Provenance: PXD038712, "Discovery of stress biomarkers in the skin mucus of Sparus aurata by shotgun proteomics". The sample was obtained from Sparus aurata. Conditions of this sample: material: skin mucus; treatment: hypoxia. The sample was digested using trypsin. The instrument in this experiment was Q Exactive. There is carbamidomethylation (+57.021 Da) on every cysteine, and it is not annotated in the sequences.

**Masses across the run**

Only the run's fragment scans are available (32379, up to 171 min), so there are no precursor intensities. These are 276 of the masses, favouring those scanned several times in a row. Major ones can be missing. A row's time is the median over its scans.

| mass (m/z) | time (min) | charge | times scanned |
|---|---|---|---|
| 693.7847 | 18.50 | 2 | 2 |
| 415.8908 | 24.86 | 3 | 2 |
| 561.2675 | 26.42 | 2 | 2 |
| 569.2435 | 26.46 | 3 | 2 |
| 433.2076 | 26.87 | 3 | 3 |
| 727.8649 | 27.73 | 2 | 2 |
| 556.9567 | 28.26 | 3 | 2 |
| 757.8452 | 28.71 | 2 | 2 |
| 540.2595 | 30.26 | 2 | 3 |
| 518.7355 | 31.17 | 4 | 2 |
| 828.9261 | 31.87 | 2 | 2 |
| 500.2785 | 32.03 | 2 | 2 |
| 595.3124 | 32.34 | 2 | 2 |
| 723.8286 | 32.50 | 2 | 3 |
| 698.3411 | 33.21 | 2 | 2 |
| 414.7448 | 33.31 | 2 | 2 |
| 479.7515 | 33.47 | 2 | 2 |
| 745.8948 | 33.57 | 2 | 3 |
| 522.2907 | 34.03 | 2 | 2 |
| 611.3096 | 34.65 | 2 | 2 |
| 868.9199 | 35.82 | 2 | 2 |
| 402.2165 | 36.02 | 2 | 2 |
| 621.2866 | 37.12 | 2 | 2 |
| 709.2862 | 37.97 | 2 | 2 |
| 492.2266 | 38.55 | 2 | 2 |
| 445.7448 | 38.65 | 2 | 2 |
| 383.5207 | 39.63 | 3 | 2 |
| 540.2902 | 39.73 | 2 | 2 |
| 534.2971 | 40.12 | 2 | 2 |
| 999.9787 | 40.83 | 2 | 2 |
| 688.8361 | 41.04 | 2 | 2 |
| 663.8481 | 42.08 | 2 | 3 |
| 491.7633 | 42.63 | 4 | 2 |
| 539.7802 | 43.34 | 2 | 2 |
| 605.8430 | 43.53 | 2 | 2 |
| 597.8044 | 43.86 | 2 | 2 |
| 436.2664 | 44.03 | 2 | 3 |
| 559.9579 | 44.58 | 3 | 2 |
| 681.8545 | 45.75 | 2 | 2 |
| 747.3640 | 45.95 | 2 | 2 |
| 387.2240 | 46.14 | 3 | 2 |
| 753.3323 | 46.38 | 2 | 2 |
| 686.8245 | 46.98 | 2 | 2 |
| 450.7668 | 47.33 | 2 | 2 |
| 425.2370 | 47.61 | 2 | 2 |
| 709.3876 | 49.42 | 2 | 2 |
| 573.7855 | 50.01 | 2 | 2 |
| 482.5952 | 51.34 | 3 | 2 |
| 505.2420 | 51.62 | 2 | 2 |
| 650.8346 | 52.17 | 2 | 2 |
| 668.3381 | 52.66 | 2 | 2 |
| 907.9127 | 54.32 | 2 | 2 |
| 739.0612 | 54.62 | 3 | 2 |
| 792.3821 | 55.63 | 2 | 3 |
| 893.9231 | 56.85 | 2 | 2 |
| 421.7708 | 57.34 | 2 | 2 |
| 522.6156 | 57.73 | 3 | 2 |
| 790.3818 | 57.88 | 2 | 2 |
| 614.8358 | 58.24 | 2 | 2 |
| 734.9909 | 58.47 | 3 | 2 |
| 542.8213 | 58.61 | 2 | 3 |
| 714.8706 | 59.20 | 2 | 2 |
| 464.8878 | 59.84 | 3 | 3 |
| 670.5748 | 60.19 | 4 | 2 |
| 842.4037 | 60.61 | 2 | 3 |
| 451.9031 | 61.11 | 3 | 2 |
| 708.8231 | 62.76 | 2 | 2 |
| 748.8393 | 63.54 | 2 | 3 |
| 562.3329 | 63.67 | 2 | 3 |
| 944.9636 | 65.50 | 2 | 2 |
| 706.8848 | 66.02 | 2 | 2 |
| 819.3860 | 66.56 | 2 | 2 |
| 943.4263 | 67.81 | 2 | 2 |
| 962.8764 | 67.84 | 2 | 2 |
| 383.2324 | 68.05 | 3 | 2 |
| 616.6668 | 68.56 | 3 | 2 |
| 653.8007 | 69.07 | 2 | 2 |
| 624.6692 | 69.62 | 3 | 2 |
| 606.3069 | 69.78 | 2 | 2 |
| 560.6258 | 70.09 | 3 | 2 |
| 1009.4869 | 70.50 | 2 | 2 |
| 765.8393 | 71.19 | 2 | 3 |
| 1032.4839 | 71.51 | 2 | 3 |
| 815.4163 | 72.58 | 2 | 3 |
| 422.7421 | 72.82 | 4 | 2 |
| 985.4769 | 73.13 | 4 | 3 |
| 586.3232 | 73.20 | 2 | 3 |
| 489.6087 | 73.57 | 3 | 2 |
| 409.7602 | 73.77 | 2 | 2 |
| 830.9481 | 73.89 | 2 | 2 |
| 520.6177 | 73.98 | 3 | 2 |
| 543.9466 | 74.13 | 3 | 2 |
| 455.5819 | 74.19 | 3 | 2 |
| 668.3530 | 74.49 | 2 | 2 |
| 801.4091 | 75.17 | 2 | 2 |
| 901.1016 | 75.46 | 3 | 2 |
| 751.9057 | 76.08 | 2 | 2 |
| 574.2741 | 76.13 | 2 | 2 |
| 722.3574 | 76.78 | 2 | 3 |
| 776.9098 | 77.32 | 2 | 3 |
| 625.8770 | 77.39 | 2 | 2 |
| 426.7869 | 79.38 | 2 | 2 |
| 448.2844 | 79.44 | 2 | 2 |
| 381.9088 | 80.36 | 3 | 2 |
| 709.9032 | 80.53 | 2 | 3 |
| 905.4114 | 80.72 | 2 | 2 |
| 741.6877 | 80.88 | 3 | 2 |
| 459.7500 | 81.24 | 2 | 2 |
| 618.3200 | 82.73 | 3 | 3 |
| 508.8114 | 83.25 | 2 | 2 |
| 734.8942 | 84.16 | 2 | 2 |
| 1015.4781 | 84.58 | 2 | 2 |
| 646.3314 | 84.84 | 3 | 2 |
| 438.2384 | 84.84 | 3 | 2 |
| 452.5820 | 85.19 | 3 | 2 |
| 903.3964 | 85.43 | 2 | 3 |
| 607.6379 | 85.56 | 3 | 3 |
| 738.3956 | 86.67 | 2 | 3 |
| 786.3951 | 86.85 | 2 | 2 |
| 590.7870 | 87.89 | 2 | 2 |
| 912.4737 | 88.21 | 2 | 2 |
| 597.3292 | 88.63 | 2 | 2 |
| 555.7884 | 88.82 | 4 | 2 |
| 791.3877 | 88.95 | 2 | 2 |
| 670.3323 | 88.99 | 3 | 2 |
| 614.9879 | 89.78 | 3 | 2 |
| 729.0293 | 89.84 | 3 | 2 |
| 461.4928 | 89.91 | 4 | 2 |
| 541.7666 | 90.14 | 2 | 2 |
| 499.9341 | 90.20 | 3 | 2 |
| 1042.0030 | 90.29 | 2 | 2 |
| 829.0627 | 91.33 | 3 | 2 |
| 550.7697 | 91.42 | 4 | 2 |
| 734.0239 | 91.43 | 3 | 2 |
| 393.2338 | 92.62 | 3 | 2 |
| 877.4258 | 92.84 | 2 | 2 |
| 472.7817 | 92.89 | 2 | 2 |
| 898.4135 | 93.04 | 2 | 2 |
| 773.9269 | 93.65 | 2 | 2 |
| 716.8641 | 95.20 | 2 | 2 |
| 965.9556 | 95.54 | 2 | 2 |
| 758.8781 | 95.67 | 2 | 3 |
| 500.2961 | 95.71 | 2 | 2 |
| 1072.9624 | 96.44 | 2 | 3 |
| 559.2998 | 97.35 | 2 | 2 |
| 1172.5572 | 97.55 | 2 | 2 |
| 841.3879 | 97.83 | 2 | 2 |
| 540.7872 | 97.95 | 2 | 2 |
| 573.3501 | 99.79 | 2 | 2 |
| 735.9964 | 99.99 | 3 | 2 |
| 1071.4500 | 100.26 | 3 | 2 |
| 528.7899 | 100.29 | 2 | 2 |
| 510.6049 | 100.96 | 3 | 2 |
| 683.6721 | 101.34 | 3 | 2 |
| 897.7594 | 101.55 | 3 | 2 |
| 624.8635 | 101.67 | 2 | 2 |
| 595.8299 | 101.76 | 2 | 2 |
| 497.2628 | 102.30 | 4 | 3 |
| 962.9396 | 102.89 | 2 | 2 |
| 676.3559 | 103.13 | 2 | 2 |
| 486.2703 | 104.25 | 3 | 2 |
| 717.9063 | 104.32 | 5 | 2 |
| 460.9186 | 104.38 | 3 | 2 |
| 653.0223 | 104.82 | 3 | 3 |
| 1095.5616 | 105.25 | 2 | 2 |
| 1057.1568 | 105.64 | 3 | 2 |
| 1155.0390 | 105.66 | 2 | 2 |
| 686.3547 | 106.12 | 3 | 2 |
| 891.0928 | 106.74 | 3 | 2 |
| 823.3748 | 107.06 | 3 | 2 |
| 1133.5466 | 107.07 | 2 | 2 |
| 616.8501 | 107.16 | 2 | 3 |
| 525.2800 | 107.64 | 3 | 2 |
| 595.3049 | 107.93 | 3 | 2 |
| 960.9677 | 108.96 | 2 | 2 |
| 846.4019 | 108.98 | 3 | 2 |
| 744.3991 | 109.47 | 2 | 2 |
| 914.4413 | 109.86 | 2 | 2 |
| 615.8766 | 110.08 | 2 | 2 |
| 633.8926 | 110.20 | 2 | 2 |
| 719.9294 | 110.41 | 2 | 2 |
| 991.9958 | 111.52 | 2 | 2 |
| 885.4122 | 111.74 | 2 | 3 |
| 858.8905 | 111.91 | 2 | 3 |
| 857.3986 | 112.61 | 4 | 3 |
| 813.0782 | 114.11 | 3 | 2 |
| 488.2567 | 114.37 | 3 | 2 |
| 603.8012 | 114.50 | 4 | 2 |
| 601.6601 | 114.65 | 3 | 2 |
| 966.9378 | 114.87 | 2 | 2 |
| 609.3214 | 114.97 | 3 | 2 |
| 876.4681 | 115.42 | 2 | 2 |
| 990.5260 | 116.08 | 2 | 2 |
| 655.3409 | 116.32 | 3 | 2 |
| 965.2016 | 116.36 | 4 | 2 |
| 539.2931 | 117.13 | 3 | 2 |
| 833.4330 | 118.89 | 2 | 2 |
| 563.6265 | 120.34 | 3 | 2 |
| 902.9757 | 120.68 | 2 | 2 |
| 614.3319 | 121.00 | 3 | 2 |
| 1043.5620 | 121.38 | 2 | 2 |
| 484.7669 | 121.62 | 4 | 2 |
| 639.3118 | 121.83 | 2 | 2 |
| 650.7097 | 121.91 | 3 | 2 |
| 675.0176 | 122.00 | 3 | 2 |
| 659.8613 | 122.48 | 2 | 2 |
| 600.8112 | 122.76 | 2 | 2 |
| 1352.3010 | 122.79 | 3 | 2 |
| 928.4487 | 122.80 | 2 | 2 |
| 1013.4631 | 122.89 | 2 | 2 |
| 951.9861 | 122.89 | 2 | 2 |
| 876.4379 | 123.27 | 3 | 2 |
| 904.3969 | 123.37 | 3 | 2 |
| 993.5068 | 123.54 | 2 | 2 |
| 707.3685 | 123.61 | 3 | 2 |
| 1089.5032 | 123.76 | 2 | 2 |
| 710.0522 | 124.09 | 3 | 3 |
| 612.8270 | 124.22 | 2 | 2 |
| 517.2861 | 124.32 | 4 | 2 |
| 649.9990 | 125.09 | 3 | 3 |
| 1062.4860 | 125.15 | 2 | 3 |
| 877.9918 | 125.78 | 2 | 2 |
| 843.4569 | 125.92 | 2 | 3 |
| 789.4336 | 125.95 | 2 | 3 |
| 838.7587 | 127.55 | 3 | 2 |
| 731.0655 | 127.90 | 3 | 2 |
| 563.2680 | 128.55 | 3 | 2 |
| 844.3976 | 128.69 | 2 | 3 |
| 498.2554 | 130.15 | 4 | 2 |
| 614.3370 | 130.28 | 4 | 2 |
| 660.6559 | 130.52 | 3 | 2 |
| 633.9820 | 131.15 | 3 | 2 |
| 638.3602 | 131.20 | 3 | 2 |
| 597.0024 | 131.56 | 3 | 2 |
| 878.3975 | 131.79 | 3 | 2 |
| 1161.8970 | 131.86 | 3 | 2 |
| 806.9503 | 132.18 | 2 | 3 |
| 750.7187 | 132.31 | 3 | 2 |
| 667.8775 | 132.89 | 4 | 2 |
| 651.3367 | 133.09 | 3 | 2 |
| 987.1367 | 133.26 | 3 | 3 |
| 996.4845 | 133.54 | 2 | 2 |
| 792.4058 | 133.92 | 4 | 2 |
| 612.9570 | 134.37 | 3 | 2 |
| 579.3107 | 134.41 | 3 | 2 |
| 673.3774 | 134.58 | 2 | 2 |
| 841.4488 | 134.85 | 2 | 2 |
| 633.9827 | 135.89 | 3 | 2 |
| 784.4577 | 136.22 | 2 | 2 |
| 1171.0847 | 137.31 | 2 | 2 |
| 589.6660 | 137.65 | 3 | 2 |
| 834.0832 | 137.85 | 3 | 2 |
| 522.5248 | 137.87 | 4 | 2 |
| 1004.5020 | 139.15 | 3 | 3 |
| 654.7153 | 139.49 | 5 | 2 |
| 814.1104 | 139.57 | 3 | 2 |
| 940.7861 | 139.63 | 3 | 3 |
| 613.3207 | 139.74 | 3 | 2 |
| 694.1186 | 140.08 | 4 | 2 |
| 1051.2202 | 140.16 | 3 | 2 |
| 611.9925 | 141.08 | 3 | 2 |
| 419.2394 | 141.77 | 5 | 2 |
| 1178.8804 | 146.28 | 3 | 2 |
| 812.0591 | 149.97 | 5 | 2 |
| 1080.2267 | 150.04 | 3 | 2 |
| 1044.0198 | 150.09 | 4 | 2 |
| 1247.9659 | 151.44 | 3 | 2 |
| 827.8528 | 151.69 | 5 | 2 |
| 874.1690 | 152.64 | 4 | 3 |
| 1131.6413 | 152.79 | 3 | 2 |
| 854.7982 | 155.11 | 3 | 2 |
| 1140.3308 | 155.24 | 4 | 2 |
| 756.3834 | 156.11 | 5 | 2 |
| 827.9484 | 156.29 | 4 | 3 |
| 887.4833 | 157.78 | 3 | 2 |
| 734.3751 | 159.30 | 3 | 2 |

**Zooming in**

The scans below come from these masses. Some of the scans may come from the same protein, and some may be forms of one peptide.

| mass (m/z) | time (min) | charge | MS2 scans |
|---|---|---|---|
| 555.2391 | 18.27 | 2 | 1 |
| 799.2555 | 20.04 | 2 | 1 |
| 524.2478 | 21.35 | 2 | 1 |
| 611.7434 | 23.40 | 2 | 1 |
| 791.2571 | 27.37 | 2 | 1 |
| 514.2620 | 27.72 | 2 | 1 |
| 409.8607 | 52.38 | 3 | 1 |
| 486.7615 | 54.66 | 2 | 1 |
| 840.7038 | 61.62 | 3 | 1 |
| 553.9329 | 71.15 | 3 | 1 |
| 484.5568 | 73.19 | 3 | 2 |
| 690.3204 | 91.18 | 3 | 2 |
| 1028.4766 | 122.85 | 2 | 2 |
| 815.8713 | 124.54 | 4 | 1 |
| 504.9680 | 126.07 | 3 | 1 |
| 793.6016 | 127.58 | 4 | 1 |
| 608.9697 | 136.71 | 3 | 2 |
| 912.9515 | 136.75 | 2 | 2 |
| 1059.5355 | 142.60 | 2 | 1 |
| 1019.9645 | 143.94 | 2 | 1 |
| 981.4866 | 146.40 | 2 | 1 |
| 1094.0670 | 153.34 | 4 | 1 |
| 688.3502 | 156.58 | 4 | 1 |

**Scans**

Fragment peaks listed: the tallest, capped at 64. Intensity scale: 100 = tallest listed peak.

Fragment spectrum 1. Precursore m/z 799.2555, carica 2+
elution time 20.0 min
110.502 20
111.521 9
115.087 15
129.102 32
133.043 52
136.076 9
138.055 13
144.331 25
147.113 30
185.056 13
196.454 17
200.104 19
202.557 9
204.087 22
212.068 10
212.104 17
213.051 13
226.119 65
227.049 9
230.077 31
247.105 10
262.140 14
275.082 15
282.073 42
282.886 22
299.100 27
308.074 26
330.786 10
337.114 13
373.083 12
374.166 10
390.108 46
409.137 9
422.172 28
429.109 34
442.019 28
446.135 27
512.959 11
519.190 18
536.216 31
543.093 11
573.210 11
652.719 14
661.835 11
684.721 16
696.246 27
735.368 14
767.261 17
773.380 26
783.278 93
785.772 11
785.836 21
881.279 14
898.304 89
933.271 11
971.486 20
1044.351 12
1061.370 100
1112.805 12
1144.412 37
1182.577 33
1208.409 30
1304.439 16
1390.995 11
Sequences that fit:
#1 DNCM[Oxidation]YDSCNCDK (very strong)
Interpreted peaks: 129.102 is y1-H2O | 133.043 is imm C(cam) | 136.076 is imm Y | 147.113 is y1 | 212.068 is b2-H2O | 213.051 is b2-NH3 | 230.077 is b2 | 262.140 is y2 | 275.082 is int NC | 308.074 is int CM[Oxidation] | 373.083 is b3-NH3 | 390.108 is b3 | 422.172 is y3 | 519.190 is y4-NH3 | 536.216 is y4 | 652.719 is y10-CH4SO++ | 684.721 is y10++ | 696.246 is y5 | 767.261 is precursor-CH4SO++ | 783.278 is y6 | 881.279 is y7-NH3 | 898.304 is y7 | 1044.351 is y8-NH3 | 1061.370 is y8 | 1144.412 is y9-CH4SO | 1208.409 is y9 | 1304.439 is y10-CH4SO

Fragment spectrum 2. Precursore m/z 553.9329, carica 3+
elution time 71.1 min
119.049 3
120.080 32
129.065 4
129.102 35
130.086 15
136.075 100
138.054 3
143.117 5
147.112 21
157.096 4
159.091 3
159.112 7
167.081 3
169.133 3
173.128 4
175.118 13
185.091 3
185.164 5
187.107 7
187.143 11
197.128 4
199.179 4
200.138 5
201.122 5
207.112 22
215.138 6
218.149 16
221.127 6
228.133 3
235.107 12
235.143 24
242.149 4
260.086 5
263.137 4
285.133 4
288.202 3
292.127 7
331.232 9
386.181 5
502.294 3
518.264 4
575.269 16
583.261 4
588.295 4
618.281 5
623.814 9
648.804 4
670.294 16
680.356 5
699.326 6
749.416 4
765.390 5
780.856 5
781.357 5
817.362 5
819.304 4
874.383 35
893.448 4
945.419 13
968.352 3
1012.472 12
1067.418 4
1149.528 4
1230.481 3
Sequences that fit:
#1 VYTFHGDCSYVLAK (very strong)
Interpreted peaks: 120.080 is imm F | 129.102 is y1-H2O | 130.086 is y1-NH3 | 136.075 is imm Y | 147.112 is y1 | 200.138 is y2-H2O | 201.122 is y2-NH3 | 218.149 is y2 | 235.143 is a2 | 263.137 is b2 | 285.133 is int FH | 331.232 is y3 | 386.181 is int TFH | 575.269 is y10++ | 648.804 is y11++ | 699.326 is y12++ | 780.856 is y13++ | 781.357 is y13++ M+1 | 1012.472 is y9 | 1067.418 is b9 | 1149.528 is y10 | 1230.481 is b10

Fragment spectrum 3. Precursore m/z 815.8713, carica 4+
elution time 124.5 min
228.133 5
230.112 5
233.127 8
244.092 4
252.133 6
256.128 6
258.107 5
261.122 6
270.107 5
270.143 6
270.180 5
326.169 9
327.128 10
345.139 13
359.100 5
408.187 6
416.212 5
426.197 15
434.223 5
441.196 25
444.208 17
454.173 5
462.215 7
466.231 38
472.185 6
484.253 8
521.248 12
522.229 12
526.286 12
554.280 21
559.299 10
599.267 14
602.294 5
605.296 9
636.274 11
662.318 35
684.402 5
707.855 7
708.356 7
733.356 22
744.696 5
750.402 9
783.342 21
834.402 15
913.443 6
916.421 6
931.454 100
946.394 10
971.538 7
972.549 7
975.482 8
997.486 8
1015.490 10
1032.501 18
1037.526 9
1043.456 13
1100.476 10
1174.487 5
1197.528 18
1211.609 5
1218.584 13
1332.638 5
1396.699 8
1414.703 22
Sequences that fit:
#1 QCSIITSVTFQSCHAQVDPGPYFDSCVR as its M+1 isotope (strong)
Interpreted peaks: 359.100 is b3-NH3 | 472.185 is b4-NH3 | 521.248 is y4 | 522.229 is y8++ | 599.267 is y10++ | 602.294 is b5 | 636.274 is y5 | 783.342 is y6 | 1043.456 is y8 | 1100.476 is y9 | 1197.528 is y10

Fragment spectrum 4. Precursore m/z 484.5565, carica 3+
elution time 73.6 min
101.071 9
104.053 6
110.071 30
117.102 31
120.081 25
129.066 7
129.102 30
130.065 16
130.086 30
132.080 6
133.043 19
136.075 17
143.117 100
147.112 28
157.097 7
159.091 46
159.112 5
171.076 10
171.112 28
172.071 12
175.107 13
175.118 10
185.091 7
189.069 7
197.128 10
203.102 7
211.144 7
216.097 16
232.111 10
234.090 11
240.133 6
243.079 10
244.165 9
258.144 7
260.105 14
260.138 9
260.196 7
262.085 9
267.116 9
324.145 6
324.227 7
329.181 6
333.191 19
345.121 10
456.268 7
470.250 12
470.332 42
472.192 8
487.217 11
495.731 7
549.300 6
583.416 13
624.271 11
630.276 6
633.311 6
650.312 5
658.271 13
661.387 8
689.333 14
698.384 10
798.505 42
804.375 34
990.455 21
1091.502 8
Sequences that fit:
#1 VCTTWGNYHWK (very strong)
Interpreted peaks: 110.071 is imm H | 129.102 is y1-H2O | 130.086 is y1-NH3 | 133.043 is imm C(cam) | 136.075 is imm Y | 147.112 is y1 | 159.091 is imm W | 232.111 is a2 | 260.105 is b2 | 333.191 is y2 | 470.250 is y3 | 472.192 is int GNYH | 487.217 is y7-NH3++ | 495.731 is y7++ | 633.311 is y4 | 804.375 is y6 | 990.455 is y7 | 1091.502 is y8

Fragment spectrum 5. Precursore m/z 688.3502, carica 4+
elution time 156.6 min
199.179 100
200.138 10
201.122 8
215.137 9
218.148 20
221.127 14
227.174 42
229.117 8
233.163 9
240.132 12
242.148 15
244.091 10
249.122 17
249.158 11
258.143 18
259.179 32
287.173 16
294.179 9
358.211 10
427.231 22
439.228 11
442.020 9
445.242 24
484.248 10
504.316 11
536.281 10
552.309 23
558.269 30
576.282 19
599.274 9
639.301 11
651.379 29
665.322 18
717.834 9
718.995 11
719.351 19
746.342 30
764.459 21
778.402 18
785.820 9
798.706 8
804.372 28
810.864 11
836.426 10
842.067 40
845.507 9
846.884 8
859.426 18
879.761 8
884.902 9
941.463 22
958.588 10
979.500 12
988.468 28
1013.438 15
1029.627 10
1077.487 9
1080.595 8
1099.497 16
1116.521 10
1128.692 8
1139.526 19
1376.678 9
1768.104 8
Sequences that fit:
#1 IIIGSLKEEFGEGTHCFIGEESVAK (strong)
Interpreted peaks: 199.179 is a2 | 200.138 is y2-H2O | 201.122 is y2-NH3 | 218.148 is y2 | 227.174 is b2 | 244.091 is int GEG | 258.143 is y5-H2O++ | 717.834 is y13++ | 719.351 is y7 | 804.372 is y22+++ | 810.864 is y15++ | 842.067 is y23+++ | 879.761 is y24+++ | 979.500 is y9 | 1013.438 is y18++ | 1077.487 is y19++ | 1139.526 is y10

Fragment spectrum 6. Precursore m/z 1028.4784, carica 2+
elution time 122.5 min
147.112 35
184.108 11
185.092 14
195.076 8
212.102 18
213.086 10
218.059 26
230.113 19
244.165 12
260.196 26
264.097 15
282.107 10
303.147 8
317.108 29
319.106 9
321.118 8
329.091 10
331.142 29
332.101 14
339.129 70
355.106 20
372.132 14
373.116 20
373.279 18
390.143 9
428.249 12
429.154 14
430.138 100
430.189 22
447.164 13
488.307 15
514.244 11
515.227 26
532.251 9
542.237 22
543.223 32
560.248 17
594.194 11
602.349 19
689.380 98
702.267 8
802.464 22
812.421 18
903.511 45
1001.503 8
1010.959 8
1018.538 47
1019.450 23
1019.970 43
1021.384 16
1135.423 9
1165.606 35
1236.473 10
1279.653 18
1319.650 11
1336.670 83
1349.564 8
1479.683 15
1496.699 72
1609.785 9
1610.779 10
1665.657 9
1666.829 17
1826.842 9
Sequences that fit:
#1 QTCGLCGNFDTISNDLIK (very strong)
Interpreted peaks: 147.112 is y1 | 212.102 is b2-H2O | 213.086 is b2-NH3 | 218.059 is int CG | 230.113 is b2 | 260.196 is y2 | 317.108 is int SND | 319.106 is int TCG | 331.142 is int CGL | 332.101 is int CGN | 372.132 is b3-H2O | 373.116 is b3-NH3 | 373.279 is y3 | 390.143 is b3 | 429.154 is b4-H2O | 430.138 is b4-NH3 | 430.189 is int ISND | 447.164 is b4 | 488.307 is y4 | 532.251 is a5 | 542.237 is b5-H2O | 543.223 is b5-NH3 | 560.248 is b5 | 602.349 is y5 | 689.380 is y6 | 702.267 is b6-H2O | 802.464 is y7 | 903.511 is y8 | 1001.503 is y9-NH3 | 1018.538 is y9 | 1019.970 is precursor-NH3++ | 1021.384 is b9-NH3 | 1135.423 is b10-H2O | 1165.606 is y10 | 1236.473 is b11-H2O | 1279.653 is y11 | 1319.650 is y12-NH3 | 1336.670 is y12 | 1349.564 is b12-H2O | 1479.683 is y13-NH3 | 1496.699 is y13 | 1609.785 is y14 | 1610.779 is y14 M+1 | 1665.657 is b15-H2O | 1826.842 is y16

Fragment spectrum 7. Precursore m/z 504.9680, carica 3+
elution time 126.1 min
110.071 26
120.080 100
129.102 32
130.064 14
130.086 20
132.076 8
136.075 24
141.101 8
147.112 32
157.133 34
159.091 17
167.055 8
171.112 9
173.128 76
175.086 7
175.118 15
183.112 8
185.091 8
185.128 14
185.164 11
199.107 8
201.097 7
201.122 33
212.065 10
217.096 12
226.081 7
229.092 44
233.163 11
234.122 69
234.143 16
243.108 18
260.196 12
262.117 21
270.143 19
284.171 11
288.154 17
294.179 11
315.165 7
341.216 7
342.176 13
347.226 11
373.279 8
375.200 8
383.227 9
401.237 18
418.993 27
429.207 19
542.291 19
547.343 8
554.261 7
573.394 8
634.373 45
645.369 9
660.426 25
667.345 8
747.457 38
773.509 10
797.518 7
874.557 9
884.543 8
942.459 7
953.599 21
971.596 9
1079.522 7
Sequences that fit:
#1 TVNNIPTISSIILK (strong)
Interpreted peaks: 129.102 is y1-H2O | 130.086 is y1-NH3 | 147.112 is y1 | 173.128 is a2 | 183.112 is b2-H2O | 201.122 is b2 | 260.196 is y2 | 270.143 is int ISS-H2O | 288.154 is int ISS | 315.165 is b3 | 342.176 is int NNI | 373.279 is y3 | 401.237 is int ISSI | 429.207 is b4 | 542.291 is b5 | 573.394 is y5 | 660.426 is y6 | 773.509 is y7 | 874.557 is y8 | 953.599 is y9-H2O

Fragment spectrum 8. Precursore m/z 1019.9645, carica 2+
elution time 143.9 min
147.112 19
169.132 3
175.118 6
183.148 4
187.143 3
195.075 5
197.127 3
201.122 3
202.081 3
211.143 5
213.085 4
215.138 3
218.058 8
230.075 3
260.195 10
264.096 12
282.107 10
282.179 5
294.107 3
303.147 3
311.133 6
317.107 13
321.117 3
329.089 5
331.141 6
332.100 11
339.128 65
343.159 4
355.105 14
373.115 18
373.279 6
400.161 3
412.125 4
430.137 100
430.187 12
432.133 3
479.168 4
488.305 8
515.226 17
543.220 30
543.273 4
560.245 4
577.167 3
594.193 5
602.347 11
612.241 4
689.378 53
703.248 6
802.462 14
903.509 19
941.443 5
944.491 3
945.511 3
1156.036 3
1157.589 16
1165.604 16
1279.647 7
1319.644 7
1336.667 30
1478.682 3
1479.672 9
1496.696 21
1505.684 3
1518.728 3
Relative to scan 6, the neutral mass is about 17.03 Da lighter. Recurring here: that scan's y5, y6, y7, y8, y10, y11, y12 and y13. Moved by the same mass: scan 6's b2 to 213.085, b3 to 373.115, b4 to 430.137, b5 to 543.220.
Sequences that fit:
#1 [Gln->pyro-Glu]-QTCGLCGNFDTISNDLIK (very strong)
Interpreted peaks: 147.112 is y1 | 187.143 is int TI-CO | 195.075 is b2-H2O | 197.127 is int TI-H2O | 201.122 is int IS | 202.081 is int SN | 213.085 is b2 | 215.138 is int TI | 218.058 is int CG | 230.075 is int ND | 260.195 is y2 | 317.107 is int SND | 331.141 is int CGL | 332.100 is int CGN | 343.159 is int NDL | 355.105 is b3-H2O | 373.115 is b3 | 373.279 is y3 | 412.125 is b4-H2O | 430.137 is b4 | 479.168 is int CGNF | 488.305 is y4 | 515.226 is a5 | 543.220 is b5 | 602.347 is y5 | 689.378 is y6 | 703.248 is b6 | 802.462 is y7 | 903.509 is y8 | 1165.604 is y10 | 1279.647 is y11 | 1319.644 is y12-NH3 | 1336.667 is y12 | 1478.682 is y13-H2O | 1479.672 is y13-NH3 | 1496.696 is y13

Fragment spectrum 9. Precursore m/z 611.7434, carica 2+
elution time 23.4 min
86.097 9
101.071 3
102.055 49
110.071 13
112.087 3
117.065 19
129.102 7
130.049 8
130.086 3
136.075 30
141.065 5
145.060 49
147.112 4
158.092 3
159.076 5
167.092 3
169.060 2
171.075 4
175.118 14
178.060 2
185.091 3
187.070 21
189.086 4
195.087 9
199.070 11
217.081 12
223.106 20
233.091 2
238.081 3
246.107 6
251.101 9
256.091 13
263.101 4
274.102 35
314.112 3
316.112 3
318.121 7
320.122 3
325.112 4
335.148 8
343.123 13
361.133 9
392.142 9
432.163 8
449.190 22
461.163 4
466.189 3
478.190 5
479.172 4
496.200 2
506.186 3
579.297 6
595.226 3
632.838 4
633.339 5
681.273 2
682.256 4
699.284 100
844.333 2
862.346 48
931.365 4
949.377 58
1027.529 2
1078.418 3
Sequences that fit:
#1 SGESYSYNCR (very strong)
Interpreted peaks: 102.055 is imm E | 112.087 is imm R-NH3 | 117.065 is a2 | 136.075 is imm Y | 145.060 is b2 | 158.092 is y1-NH3 | 159.076 is int GE-CO | 169.060 is int GE-H2O | 175.118 is y1 | 187.070 is int GE | 189.086 is int ES-CO | 199.070 is int ES-H2O | 217.081 is int ES | 223.106 is int SY-CO | 233.091 is int SY-H2O | 246.107 is a3 | 251.101 is int SY | 256.091 is b3-H2O | 274.102 is b3 | 318.121 is y2-NH3 | 335.148 is y2 | 343.123 is b4-H2O | 361.133 is b4 | 432.163 is y3-NH3 | 449.190 is y3 | 466.189 is y7-H2O++ | 506.186 is b5-H2O | 595.226 is y4-NH3 | 681.273 is y5-H2O | 682.256 is y5-NH3 | 699.284 is y5 | 844.333 is y6-H2O | 862.346 is y6 | 931.365 is y7-H2O | 949.377 is y7 | 1078.418 is y8

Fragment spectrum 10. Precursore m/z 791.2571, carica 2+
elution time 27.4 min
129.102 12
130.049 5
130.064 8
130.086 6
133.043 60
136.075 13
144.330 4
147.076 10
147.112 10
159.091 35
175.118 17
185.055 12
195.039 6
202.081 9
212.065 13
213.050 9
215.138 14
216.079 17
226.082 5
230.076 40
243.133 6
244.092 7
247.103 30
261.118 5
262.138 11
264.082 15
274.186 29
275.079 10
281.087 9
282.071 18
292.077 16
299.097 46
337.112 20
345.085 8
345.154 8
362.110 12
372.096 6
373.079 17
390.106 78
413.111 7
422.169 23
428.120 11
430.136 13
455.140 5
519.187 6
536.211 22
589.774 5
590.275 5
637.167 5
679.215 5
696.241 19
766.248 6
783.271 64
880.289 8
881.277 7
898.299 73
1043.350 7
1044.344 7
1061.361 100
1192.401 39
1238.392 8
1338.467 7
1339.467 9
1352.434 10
Compared with scan 1, the neutral mass is about 16.00 Da lighter. Shared peaks include that scan's y1, y2, y3, y4, y5, y6, y7 and y8. Moved by the same mass: scan 1's y9 to 1192.401.
Sequences that fit:
#1 DNCMYDSCNCDK (very strong)
Interpreted peaks: 129.102 is y1-H2O | 130.086 is y1-NH3 | 133.043 is imm C(cam) | 136.075 is imm Y | 147.112 is y1 | 202.081 is a2 | 212.065 is b2-H2O | 213.050 is b2-NH3 | 230.076 is b2 | 262.138 is y2 | 264.082 is int CM-CO | 275.079 is int NC | 292.077 is int CM | 362.110 is a3 | 372.096 is b3-H2O | 373.079 is b3-NH3 | 390.106 is b3 | 422.169 is y3 | 455.140 is int CMY | 519.187 is y4-NH3 | 536.211 is y4 | 679.215 is y5-NH3 | 696.241 is y5 | 766.248 is y6-NH3 | 783.271 is y6 | 880.289 is y7-H2O | 881.277 is y7-NH3 | 898.299 is y7 | 1043.350 is y8-H2O | 1044.344 is y8-NH3 | 1061.361 is y8 | 1192.401 is y9 | 1352.434 is y10

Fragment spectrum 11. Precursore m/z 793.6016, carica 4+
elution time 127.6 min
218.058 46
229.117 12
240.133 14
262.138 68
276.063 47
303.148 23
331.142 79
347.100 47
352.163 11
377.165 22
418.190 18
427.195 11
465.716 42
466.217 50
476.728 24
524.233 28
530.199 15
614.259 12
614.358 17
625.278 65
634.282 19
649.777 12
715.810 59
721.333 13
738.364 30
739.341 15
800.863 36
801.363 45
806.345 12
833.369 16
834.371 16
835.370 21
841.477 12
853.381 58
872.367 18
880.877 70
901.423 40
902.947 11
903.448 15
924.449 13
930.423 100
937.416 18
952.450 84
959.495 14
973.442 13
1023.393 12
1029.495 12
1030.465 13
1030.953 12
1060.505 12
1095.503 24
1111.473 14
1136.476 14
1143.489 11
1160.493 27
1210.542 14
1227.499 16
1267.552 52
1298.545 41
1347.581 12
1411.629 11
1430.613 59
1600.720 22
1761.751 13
Sequences that fit:
#1 KFTCTTNVCDAICGIYGDGHYITFDDK (very strong)
Interpreted peaks: 218.058 is int CG | 262.138 is y2 | 276.063 is int CD | 331.142 is int ICG | 347.100 is int CDA | 377.165 is y3 | 418.190 is b7-H2O++ | 427.195 is b7++ | 476.728 is b8++ | 524.233 is y4 | 614.259 is b10++ | 625.278 is y5 | 634.282 is y11++ | 649.777 is b11++ | 715.810 is y12++ | 721.333 is b6-H2O | 738.364 is y6 | 739.341 is b6 | 800.863 is y14++ | 801.363 is y14++ M+1 | 835.370 is b7-H2O | 853.381 is b7 | 872.367 is y15-NH3++ | 880.877 is y15++ | 901.423 is y7 | 937.416 is y16++ | 952.450 is b8 | 1095.503 is y9 | 1210.542 is y10 | 1227.499 is b10 | 1267.552 is y11 | 1298.545 is b11 | 1411.629 is b12 | 1430.613 is y12 | 1600.720 is y14

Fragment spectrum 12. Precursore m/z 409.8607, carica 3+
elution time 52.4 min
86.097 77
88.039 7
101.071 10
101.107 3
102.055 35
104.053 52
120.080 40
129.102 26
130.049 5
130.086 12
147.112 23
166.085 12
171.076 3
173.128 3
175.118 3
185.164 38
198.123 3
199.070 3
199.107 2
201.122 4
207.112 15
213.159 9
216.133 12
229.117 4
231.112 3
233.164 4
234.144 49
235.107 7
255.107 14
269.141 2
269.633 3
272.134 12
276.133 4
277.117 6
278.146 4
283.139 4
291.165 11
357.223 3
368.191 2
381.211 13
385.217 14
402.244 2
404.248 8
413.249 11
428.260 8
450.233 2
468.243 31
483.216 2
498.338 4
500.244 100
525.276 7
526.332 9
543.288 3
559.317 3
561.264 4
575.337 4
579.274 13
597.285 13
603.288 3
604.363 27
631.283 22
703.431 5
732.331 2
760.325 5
Sequences that fit:
#1 DRLDMESFSK (very strong)
Interpreted peaks: 86.097 is imm L/I | 88.039 is a1 | 101.107 is imm K | 102.055 is imm E | 104.053 is imm M | 120.080 is imm F | 129.102 is y1-H2O | 130.086 is y1-NH3 | 147.112 is y1 | 201.122 is int LD-CO | 207.112 is int SF-CO | 216.133 is y2-H2O | 229.117 is int LD | 234.144 is y2 | 235.107 is int SF | 255.107 is b2-NH3 | 272.134 is b2 | 357.223 is a3 | 368.191 is b3-NH3 | 381.211 is y3 | 385.217 is b3 | 450.233 is y4-H2O | 468.243 is y4 | 483.216 is b4-NH3 | 500.244 is b4 | 579.274 is y5-H2O | 597.285 is y5 | 603.288 is a5 | 631.283 is b5 | 732.331 is a6 | 760.325 is b6

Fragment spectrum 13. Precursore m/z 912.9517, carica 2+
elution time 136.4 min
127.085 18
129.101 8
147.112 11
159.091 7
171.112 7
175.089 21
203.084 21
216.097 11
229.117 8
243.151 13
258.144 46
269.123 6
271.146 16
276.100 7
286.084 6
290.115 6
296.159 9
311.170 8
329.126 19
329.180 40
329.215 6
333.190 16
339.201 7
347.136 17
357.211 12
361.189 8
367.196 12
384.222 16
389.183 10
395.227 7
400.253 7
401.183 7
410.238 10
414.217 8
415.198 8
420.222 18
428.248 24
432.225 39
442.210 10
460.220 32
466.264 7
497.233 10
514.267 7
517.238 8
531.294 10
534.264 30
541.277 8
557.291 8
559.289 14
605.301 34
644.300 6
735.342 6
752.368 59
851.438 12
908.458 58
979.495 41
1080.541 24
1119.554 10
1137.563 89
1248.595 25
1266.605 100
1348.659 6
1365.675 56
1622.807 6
Sequences that fit:
#1 AMSGLVEGTAGVFANSWK (very strong)
Interpreted peaks: 129.101 is y1-H2O | 147.112 is y1 | 159.091 is imm W | 171.112 is int GL | 175.089 is a2 | 203.084 is b2 | 229.117 is int VE | 258.144 is int SGL | 276.100 is int MSG | 290.115 is b3 | 329.126 is b4-H2O | 329.180 is int TAGV | 333.190 is y2 | 347.136 is b4 | 357.211 is int SGLV | 389.183 is int MSGL | 420.222 is y3 | 432.225 is a5 | 442.210 is b5-H2O | 460.220 is b5 | 517.238 is y4-NH3 | 531.294 is a6 | 534.264 is y4 | 541.277 is b6-H2O | 559.289 is b6 | 605.301 is y5 | 735.342 is y6-NH3 | 752.368 is y6 | 851.438 is y7 | 908.458 is y8 | 979.495 is y9 | 1080.541 is y10 | 1119.554 is y11-H2O | 1137.563 is y11 | 1248.595 is y12-H2O | 1266.605 is y12 | 1365.675 is y13 | 1622.807 is y16

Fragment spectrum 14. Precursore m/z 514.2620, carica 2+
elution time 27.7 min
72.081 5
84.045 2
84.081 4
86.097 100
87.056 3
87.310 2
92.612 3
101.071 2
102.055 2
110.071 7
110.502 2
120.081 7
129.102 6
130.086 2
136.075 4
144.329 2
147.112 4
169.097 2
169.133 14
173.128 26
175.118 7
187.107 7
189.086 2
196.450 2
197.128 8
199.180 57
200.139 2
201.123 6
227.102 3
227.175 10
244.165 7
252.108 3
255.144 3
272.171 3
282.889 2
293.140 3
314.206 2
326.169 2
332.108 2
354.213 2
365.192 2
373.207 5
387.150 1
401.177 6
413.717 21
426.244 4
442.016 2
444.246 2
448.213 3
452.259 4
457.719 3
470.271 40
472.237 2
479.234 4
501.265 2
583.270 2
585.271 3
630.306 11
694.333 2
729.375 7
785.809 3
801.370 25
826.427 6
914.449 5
Sequences that fit:
#1 IISEHGTDR (weak)
Interpreted peaks: 84.045 is imm E-H2O | 86.097 is imm L/I | 102.055 is imm E | 110.071 is imm H | 173.128 is int IS-CO | 175.118 is y1 | 199.180 is a2 | 201.123 is int IS | 227.175 is b2 | 293.140 is y5++ | 314.206 is b3 | 401.177 is y7++ | 448.213 is y4 | 457.719 is y8++ | 585.271 is y5

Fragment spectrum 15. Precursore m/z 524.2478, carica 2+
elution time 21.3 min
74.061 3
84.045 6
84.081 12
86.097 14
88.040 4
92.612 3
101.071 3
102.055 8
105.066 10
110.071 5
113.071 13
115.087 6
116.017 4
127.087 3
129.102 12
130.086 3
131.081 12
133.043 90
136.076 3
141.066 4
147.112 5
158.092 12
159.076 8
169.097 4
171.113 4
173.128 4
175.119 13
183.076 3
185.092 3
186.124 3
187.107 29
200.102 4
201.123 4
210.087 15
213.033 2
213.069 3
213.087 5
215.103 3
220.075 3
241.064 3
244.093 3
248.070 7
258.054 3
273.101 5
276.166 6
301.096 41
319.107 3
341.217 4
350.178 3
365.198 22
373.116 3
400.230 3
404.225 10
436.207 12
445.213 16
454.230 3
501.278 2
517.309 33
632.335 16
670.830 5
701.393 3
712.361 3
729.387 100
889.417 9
Sequences that fit:
#1 ASCPDIQTR (very strong)
Interpreted peaks: 74.061 is imm T | 84.045 is imm Q-NH3 | 86.097 is imm L/I | 88.040 is imm D | 101.071 is imm Q | 131.081 is a2 | 133.043 is imm C(cam) | 141.066 is b2-H2O | 158.092 is y1-NH3 | 159.076 is b2 | 175.119 is y1 | 185.092 is int PD-CO | 213.087 is int PD | 220.075 is int SC-CO | 248.070 is int SC | 276.166 is y2 | 301.096 is b3-H2O | 319.107 is b3 | 365.198 is y6++ | 373.116 is int CPD | 404.225 is y3 | 436.207 is y7-H2O++ | 445.213 is y7++ | 454.230 is int PDIQ | 517.309 is y4 | 632.335 is y5 | 712.361 is y6-NH3 | 729.387 is y6 | 889.417 is y7

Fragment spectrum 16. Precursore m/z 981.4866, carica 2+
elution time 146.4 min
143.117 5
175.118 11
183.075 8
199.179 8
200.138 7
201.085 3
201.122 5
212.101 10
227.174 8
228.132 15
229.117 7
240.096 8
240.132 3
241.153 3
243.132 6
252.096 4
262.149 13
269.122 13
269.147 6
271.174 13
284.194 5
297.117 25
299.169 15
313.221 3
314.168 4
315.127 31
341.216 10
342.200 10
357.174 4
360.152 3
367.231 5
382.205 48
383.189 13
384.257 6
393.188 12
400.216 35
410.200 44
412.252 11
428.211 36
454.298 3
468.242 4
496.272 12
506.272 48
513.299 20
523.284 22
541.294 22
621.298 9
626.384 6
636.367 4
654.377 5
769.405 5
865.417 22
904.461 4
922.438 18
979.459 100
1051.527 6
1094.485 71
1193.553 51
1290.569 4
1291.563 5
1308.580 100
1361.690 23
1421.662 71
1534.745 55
Sequences that fit:
#1 EAGGILLDVDGGPFDLMSR (very strong)
Interpreted peaks: 175.118 is y1 | 183.075 is b2-H2O | 199.179 is int IL-CO | 201.085 is b2 | 201.122 is int LD-CO | 212.101 is int GGP | 227.174 is int IL | 228.132 is int GGI | 229.117 is int LD | 240.096 is b3-H2O | 262.149 is y2 | 284.194 is int GIL | 297.117 is b4-H2O | 299.169 is int AGGI | 315.127 is b4 | 341.216 is int GGIL | 342.200 is int LLD | 360.152 is int PFD | 393.188 is y3 | 400.216 is a5 | 410.200 is b5-H2O | 428.211 is b5 | 506.272 is y4 | 513.299 is a6 | 523.284 is b6-H2O | 541.294 is b6 | 621.298 is y5 | 626.384 is a7 | 636.367 is b7-H2O | 654.377 is b7 | 769.405 is b8 | 865.417 is y7 | 922.438 is y8 | 979.459 is y9 | 1094.485 is y10 | 1193.553 is y11 | 1290.569 is y12-H2O | 1291.563 is y12-NH3 | 1308.580 is y12 | 1421.662 is y13 | 1534.745 is y14

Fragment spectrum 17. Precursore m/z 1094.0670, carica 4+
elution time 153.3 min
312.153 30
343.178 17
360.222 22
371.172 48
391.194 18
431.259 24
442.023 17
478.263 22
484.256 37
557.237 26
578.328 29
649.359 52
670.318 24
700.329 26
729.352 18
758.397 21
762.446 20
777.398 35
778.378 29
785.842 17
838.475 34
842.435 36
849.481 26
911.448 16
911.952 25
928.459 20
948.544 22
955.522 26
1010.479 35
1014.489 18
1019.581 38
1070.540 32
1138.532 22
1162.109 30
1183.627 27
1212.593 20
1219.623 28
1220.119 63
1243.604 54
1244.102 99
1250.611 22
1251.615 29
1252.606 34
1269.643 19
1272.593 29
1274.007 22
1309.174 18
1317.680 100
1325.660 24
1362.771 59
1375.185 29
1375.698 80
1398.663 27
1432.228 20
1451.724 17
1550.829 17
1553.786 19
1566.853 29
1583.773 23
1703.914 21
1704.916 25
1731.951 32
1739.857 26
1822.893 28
Sequences that fit:
#1 GEPCILTDKPTWIIDPVDGTTNFVHGFPFVAVSIAFAVNK (very strong)
Interpreted peaks: 312.153 is int DPV | 360.222 is y3 | 371.172 is int PCI | 431.259 is y4 | 484.256 is int PCIL | 557.237 is b5 | 578.328 is y5 | 649.359 is y6 | 670.318 is b6 | 700.329 is int PCILTD | 762.446 is y7 | 849.481 is y8 | 948.544 is y9 | 1014.489 is b9 | 1019.581 is y10 | 1162.109 is y22++ | 1212.593 is b11 | 1219.623 is y23++ | 1220.119 is y23++ M+1 | 1309.174 is y25-NH3++ | 1317.680 is y25++ | 1362.771 is y13 | 1375.185 is y26++ | 1375.698 is y26++ M+1 | 1398.663 is b12 | 1566.853 is y15 | 1703.914 is y16 | 1704.916 is y16 M+1 | 1739.857 is b15

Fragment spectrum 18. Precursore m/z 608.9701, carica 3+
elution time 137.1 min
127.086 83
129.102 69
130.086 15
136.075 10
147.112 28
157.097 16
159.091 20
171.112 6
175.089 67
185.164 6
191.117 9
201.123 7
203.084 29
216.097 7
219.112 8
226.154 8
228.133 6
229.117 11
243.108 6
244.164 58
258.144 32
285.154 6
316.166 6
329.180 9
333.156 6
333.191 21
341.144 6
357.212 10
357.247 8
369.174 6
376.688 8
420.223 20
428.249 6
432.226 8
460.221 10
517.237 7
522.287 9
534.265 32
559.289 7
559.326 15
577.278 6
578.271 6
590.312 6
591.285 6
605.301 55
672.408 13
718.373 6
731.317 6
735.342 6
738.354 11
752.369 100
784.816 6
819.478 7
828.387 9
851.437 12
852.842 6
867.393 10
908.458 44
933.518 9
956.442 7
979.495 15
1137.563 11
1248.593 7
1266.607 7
Same neutral mass as scan 13, in a different charge state. The peaks in common include scan 13's y4, y5, y6, y7, y8, y9, y11 and y12.
Sequences that fit:
#1 AMSGLVEGTAGVFANSWK (very strong)
Interpreted peaks: 129.102 is y1-H2O | 130.086 is y1-NH3 | 147.112 is y1 | 157.097 is int GV | 159.091 is imm W | 171.112 is int GL | 175.089 is a2 | 191.117 is int FA-CO | 201.123 is int VE-CO | 203.084 is b2 | 219.112 is int FA | 228.133 is int AGV | 229.117 is int VE | 258.144 is int SGL | 316.166 is y2-NH3 | 329.180 is int TAGV | 333.156 is int FAN | 333.191 is y2 | 357.212 is int SGLV | 376.688 is y6++ | 420.223 is y3 | 432.226 is a5 | 460.221 is b5 | 517.237 is y4-NH3 | 534.265 is y4 | 559.289 is b6 | 605.301 is y5 | 735.342 is y6-NH3 | 752.369 is y6 | 828.387 is b9-H2O | 851.437 is y7 | 908.458 is y8 | 956.442 is b11-H2O | 979.495 is y9 | 1137.563 is y11 | 1248.593 is y12-H2O | 1266.607 is y12

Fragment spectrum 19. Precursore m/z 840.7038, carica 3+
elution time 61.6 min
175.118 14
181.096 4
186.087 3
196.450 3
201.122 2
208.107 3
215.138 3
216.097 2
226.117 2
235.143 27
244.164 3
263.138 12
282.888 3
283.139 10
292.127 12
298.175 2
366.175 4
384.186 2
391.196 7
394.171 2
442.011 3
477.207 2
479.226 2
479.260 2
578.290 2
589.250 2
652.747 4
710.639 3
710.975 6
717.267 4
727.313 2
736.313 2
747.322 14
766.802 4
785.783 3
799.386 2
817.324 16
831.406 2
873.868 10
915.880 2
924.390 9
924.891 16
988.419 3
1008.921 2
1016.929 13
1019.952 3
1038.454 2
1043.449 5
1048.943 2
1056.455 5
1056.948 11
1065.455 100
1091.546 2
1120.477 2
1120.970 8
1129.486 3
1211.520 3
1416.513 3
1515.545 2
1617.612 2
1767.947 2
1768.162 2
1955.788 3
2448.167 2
Sequences that fit:
#1 VYQPGQTLTVECNTCYCRDR (very strong)
Interpreted peaks: 175.118 is y1 | 186.087 is int GQ | 201.122 is int TV | 215.138 is int TL | 216.097 is int NT | 226.117 is int QP | 235.143 is a2 | 263.138 is b2 | 283.139 is int QPG | 292.127 is int YQ | 384.186 is int PGQT | 391.196 is b3 | 589.250 is y4-NH3 | 652.747 is y9++ | 710.639 is y17+++ | 710.975 is y17+++ M+1 | 717.267 is y10++ | 766.802 is y11++ | 817.324 is y12++ | 873.868 is y13++ | 915.880 is y14-NH3++ | 924.390 is y14++ | 924.891 is y14++ M+1 | 988.419 is y15++ | 1016.929 is y16++ | 1056.455 is y17-H2O++ | 1056.948 is y17-NH3++ | 1065.455 is y17++ | 1120.477 is y18-H2O++ | 1120.970 is y18-NH3++ | 1129.486 is y18++ | 1416.513 is y10-NH3

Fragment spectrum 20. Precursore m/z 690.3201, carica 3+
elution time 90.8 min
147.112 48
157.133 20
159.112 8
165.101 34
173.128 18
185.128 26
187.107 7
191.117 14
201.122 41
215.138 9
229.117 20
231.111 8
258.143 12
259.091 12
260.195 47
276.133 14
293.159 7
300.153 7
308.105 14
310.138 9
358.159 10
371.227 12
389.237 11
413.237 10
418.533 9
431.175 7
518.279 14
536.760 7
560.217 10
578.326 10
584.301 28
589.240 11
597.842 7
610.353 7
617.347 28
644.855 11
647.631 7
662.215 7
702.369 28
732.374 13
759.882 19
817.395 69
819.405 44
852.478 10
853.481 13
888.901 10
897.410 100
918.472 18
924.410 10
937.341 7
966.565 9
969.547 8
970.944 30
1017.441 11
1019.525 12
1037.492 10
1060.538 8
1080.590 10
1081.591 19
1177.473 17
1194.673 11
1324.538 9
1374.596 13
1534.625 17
Sequences that fit:
#1 GAFCDDDRITVSDVEEIK (very strong)
Interpreted peaks: 147.112 is y1 | 159.112 is int VS-CO | 173.128 is int TV-CO | 187.107 is int VS | 201.122 is int TV | 215.138 is int IT | 229.117 is int VE | 259.091 is int EE | 260.195 is y2 | 276.133 is b3 | 308.105 is int FC | 358.159 is int VEE | 371.227 is y3-H2O | 389.237 is y3 | 431.175 is int SDVE | 518.279 is y4 | 617.347 is y5 | 644.855 is y11++ | 647.631 is y16+++ | 702.369 is y12++ | 732.374 is y6 | 759.882 is y13++ | 817.395 is y14++ | 819.405 is y7 | 888.901 is y15-NH3++ | 897.410 is y15++ | 918.472 is y8 | 937.341 is b8 | 970.944 is y16++ | 1019.525 is y9

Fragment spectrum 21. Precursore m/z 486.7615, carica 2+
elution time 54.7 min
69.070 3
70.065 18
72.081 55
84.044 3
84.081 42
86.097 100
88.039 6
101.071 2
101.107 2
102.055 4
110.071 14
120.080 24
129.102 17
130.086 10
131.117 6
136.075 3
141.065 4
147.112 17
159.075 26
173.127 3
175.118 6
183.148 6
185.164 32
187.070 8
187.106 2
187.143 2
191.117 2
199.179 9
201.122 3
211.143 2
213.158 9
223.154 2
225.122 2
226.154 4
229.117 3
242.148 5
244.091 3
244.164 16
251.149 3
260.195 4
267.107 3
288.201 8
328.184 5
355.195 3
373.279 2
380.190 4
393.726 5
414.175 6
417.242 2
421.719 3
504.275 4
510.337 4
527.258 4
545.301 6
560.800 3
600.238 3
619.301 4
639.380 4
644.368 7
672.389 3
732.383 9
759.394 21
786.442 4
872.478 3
Sequences that fit:
#1 DAFEHIIK (very strong)
Interpreted peaks: 84.044 is imm E-H2O | 84.081 is imm K-NH3 | 86.097 is imm L/I | 88.039 is a1 | 101.107 is imm K | 102.055 is imm E | 110.071 is imm H | 120.080 is imm F | 129.102 is y1-H2O | 130.086 is y1-NH3 | 147.112 is y1 | 159.075 is a2 | 187.070 is b2 | 260.195 is y2 | 373.279 is y3 | 380.190 is int EHI | 393.726 is y6++ | 414.175 is int FEH | 510.337 is y4 | 527.258 is int FEHI | 600.238 is b5 | 639.380 is y5 | 786.442 is y6

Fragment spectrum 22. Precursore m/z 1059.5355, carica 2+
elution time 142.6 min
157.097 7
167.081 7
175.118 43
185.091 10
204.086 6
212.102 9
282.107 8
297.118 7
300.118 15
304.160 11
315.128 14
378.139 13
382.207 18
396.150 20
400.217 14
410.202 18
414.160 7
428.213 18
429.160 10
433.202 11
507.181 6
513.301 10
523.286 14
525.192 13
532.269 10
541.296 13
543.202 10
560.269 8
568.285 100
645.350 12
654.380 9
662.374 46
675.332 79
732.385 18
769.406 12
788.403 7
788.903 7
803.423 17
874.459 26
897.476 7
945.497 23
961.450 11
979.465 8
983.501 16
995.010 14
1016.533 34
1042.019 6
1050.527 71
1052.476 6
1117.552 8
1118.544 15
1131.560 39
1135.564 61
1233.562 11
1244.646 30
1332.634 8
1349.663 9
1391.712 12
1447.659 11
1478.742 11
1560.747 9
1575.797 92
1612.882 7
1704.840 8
Against scan 16, this peptide measures about 156.10 Da heavier. Shared peaks include scan 16's b4, b5, b6, b7, b8 and y1. Shifted by that mass: scan 16's y4 to 662.374 (y5 here), y9 to 1135.564 (y10 here), y11 to 1349.663 (y12 here).
Sequences that fit:
#1 EAGGILLDVDGGPFDLMSRR (strong)
Interpreted peaks: 175.118 is y1 | 212.102 is int GGP | 297.118 is b4-H2O | 315.128 is b4 | 400.217 is a5 | 410.202 is b5-H2O | 428.213 is b5 | 513.301 is a6 | 523.286 is b6-H2O | 532.269 is y4-NH3 | 541.296 is b6 | 568.285 is y10++ | 645.350 is y5-NH3 | 654.380 is b7 | 662.374 is y5 | 675.332 is y12++ | 769.406 is b8 | 983.501 is b10 | 995.010 is y19++ | 1050.527 is precursor-H2O++ | 1117.552 is y10-H2O | 1118.544 is y10-NH3 | 1135.564 is y10 | 1233.562 is y11-NH3 | 1332.634 is y12-NH3 | 1349.663 is y12 | 1447.659 is y13-NH3 | 1560.747 is y14-NH3

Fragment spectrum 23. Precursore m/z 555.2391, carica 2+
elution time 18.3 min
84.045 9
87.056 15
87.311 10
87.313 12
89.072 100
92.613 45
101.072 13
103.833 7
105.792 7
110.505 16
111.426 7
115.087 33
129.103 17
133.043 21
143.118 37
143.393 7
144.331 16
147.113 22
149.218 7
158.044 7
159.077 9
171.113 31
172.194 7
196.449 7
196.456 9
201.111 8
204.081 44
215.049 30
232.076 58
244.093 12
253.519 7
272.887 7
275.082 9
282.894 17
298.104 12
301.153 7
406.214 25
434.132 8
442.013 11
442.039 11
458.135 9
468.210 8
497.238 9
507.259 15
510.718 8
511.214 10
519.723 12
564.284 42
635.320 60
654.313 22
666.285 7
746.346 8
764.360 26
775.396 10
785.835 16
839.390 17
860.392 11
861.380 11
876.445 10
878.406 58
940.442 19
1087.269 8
Sequences that fit:
#1 ACNEAGTCVK (very strong)
Interpreted peaks: 84.045 is imm E-H2O | 87.056 is imm N | 129.103 is y1-H2O | 133.043 is imm C(cam) | 147.113 is y1 | 204.081 is a2 | 232.076 is b2 | 406.214 is y3 | 458.135 is b4-NH3 | 507.259 is y4 | 510.718 is y9-H2O++ | 511.214 is y9-NH3++ | 519.723 is y9++ | 564.284 is y5 | 635.320 is y6 | 746.346 is y7-H2O | 764.360 is y7 | 860.392 is y8-H2O | 861.380 is y8-NH3 | 878.406 is y8

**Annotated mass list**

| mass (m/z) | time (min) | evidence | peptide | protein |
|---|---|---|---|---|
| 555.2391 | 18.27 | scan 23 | ACNEAGTCVK | VWFD domain-containing protein (A0A671UB16) |
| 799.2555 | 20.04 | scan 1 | DNCM[Oxidation]YDSCNCDK | VWFD domain-containing protein (A0A671UB16) |
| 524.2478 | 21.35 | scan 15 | ASCPDIQTR | VWFD domain-containing protein (A0A671UB16) |
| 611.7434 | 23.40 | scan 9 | SGESYSYNCR | VWFD domain-containing protein (A0A671UB16) |
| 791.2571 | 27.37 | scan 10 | DNCMYDSCNCDK | VWFD domain-containing protein (A0A671UB16) |
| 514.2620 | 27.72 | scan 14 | IISEHGTDR (uncertain) | Inositol-1-monophosphatase (A0A671WGG2), if the peptide is right |
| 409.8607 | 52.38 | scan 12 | DRLDMESFSK | VWFD domain-containing protein (A0A671UB16) |
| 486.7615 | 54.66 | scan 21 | DAFEHIIK | NAMPT |
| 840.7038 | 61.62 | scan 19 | VYQPGQTLTVECNTCYCRDR | VWFD domain-containing protein (A0A671UB16) |
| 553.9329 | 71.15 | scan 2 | VYTFHGDCSYVLAK | VWFD domain-containing protein (A0A671UB16) |
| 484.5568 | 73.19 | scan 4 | VCTTWGNYHWK | VWFD domain-containing protein (A0A671UB16) |
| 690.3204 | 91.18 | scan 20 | GAFCDDDRITVSDVEEIK | Inositol-1-monophosphatase (A0A671WGG2) |
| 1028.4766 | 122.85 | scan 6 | QTCGLCGNFDTISNDLIK | VWFD domain-containing protein (A0A671UB16) |
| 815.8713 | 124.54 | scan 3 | QCSIITSVTFQSCHAQVDPGPYFDSCVR as its M+1 isotope | VWFD domain-containing protein (A0A671UB16) |
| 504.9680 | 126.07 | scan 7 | TVNNIPTISSIILK | VWFD domain-containing protein (A0A671UB16) |
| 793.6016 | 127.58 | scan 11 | KFTCTTNVCDAICGIYGDGHYITFDDK | VWFD domain-containing protein (A0A671UB16) |
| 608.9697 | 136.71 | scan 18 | AMSGLVEGTAGVFANSWK | VWFD domain-containing protein (A0A671UB16) |
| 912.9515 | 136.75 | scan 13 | AMSGLVEGTAGVFANSWK | VWFD domain-containing protein (A0A671UB16) |
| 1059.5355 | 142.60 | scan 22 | EAGGILLDVDGGPFDLMSRR | Inositol-1-monophosphatase (A0A671WGG2) |
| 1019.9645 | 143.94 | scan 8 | [Gln->pyro-Glu]-QTCGLCGNFDTISNDLIK | VWFD domain-containing protein (A0A671UB16) |
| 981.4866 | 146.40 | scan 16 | EAGGILLDVDGGPFDLMSR | Inositol-1-monophosphatase (A0A671WGG2) |
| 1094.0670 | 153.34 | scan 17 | GEPCILTDKPTWIIDPVDGTTNFVHGFPFVAVSIAFAVNK | Inositol-1-monophosphatase (A0A671WGG2) |
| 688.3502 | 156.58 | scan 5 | IIIGSLKEEFGEGTHCFIGEESVAK | Inositol-1-monophosphatase (A0A671WGG2) |

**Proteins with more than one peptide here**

- Scans 1, 2, 3, 4, 6, 7, 8, 9, 10, 11, 12, 13, 15, 18, 19 and 23: 13 peptides of VWFD domain-containing protein (A0A671UB16). These scans cover residues 34-44, 80-93, 129-146, 180-189, 304-313, 348-361, 466-483, 486-494, 537-548, 753-799, 969-996 and 1020-1029 of its 1468 residues.
- Scans 5, 16, 17, 20 and 22: 5 peptides of Inositol-1-monophosphatase (LOC115570187, A0A671WGG2). These scans cover residues 54-118, 141-158 and 233-252 of its 284 residues. Scan 14 may belong here too.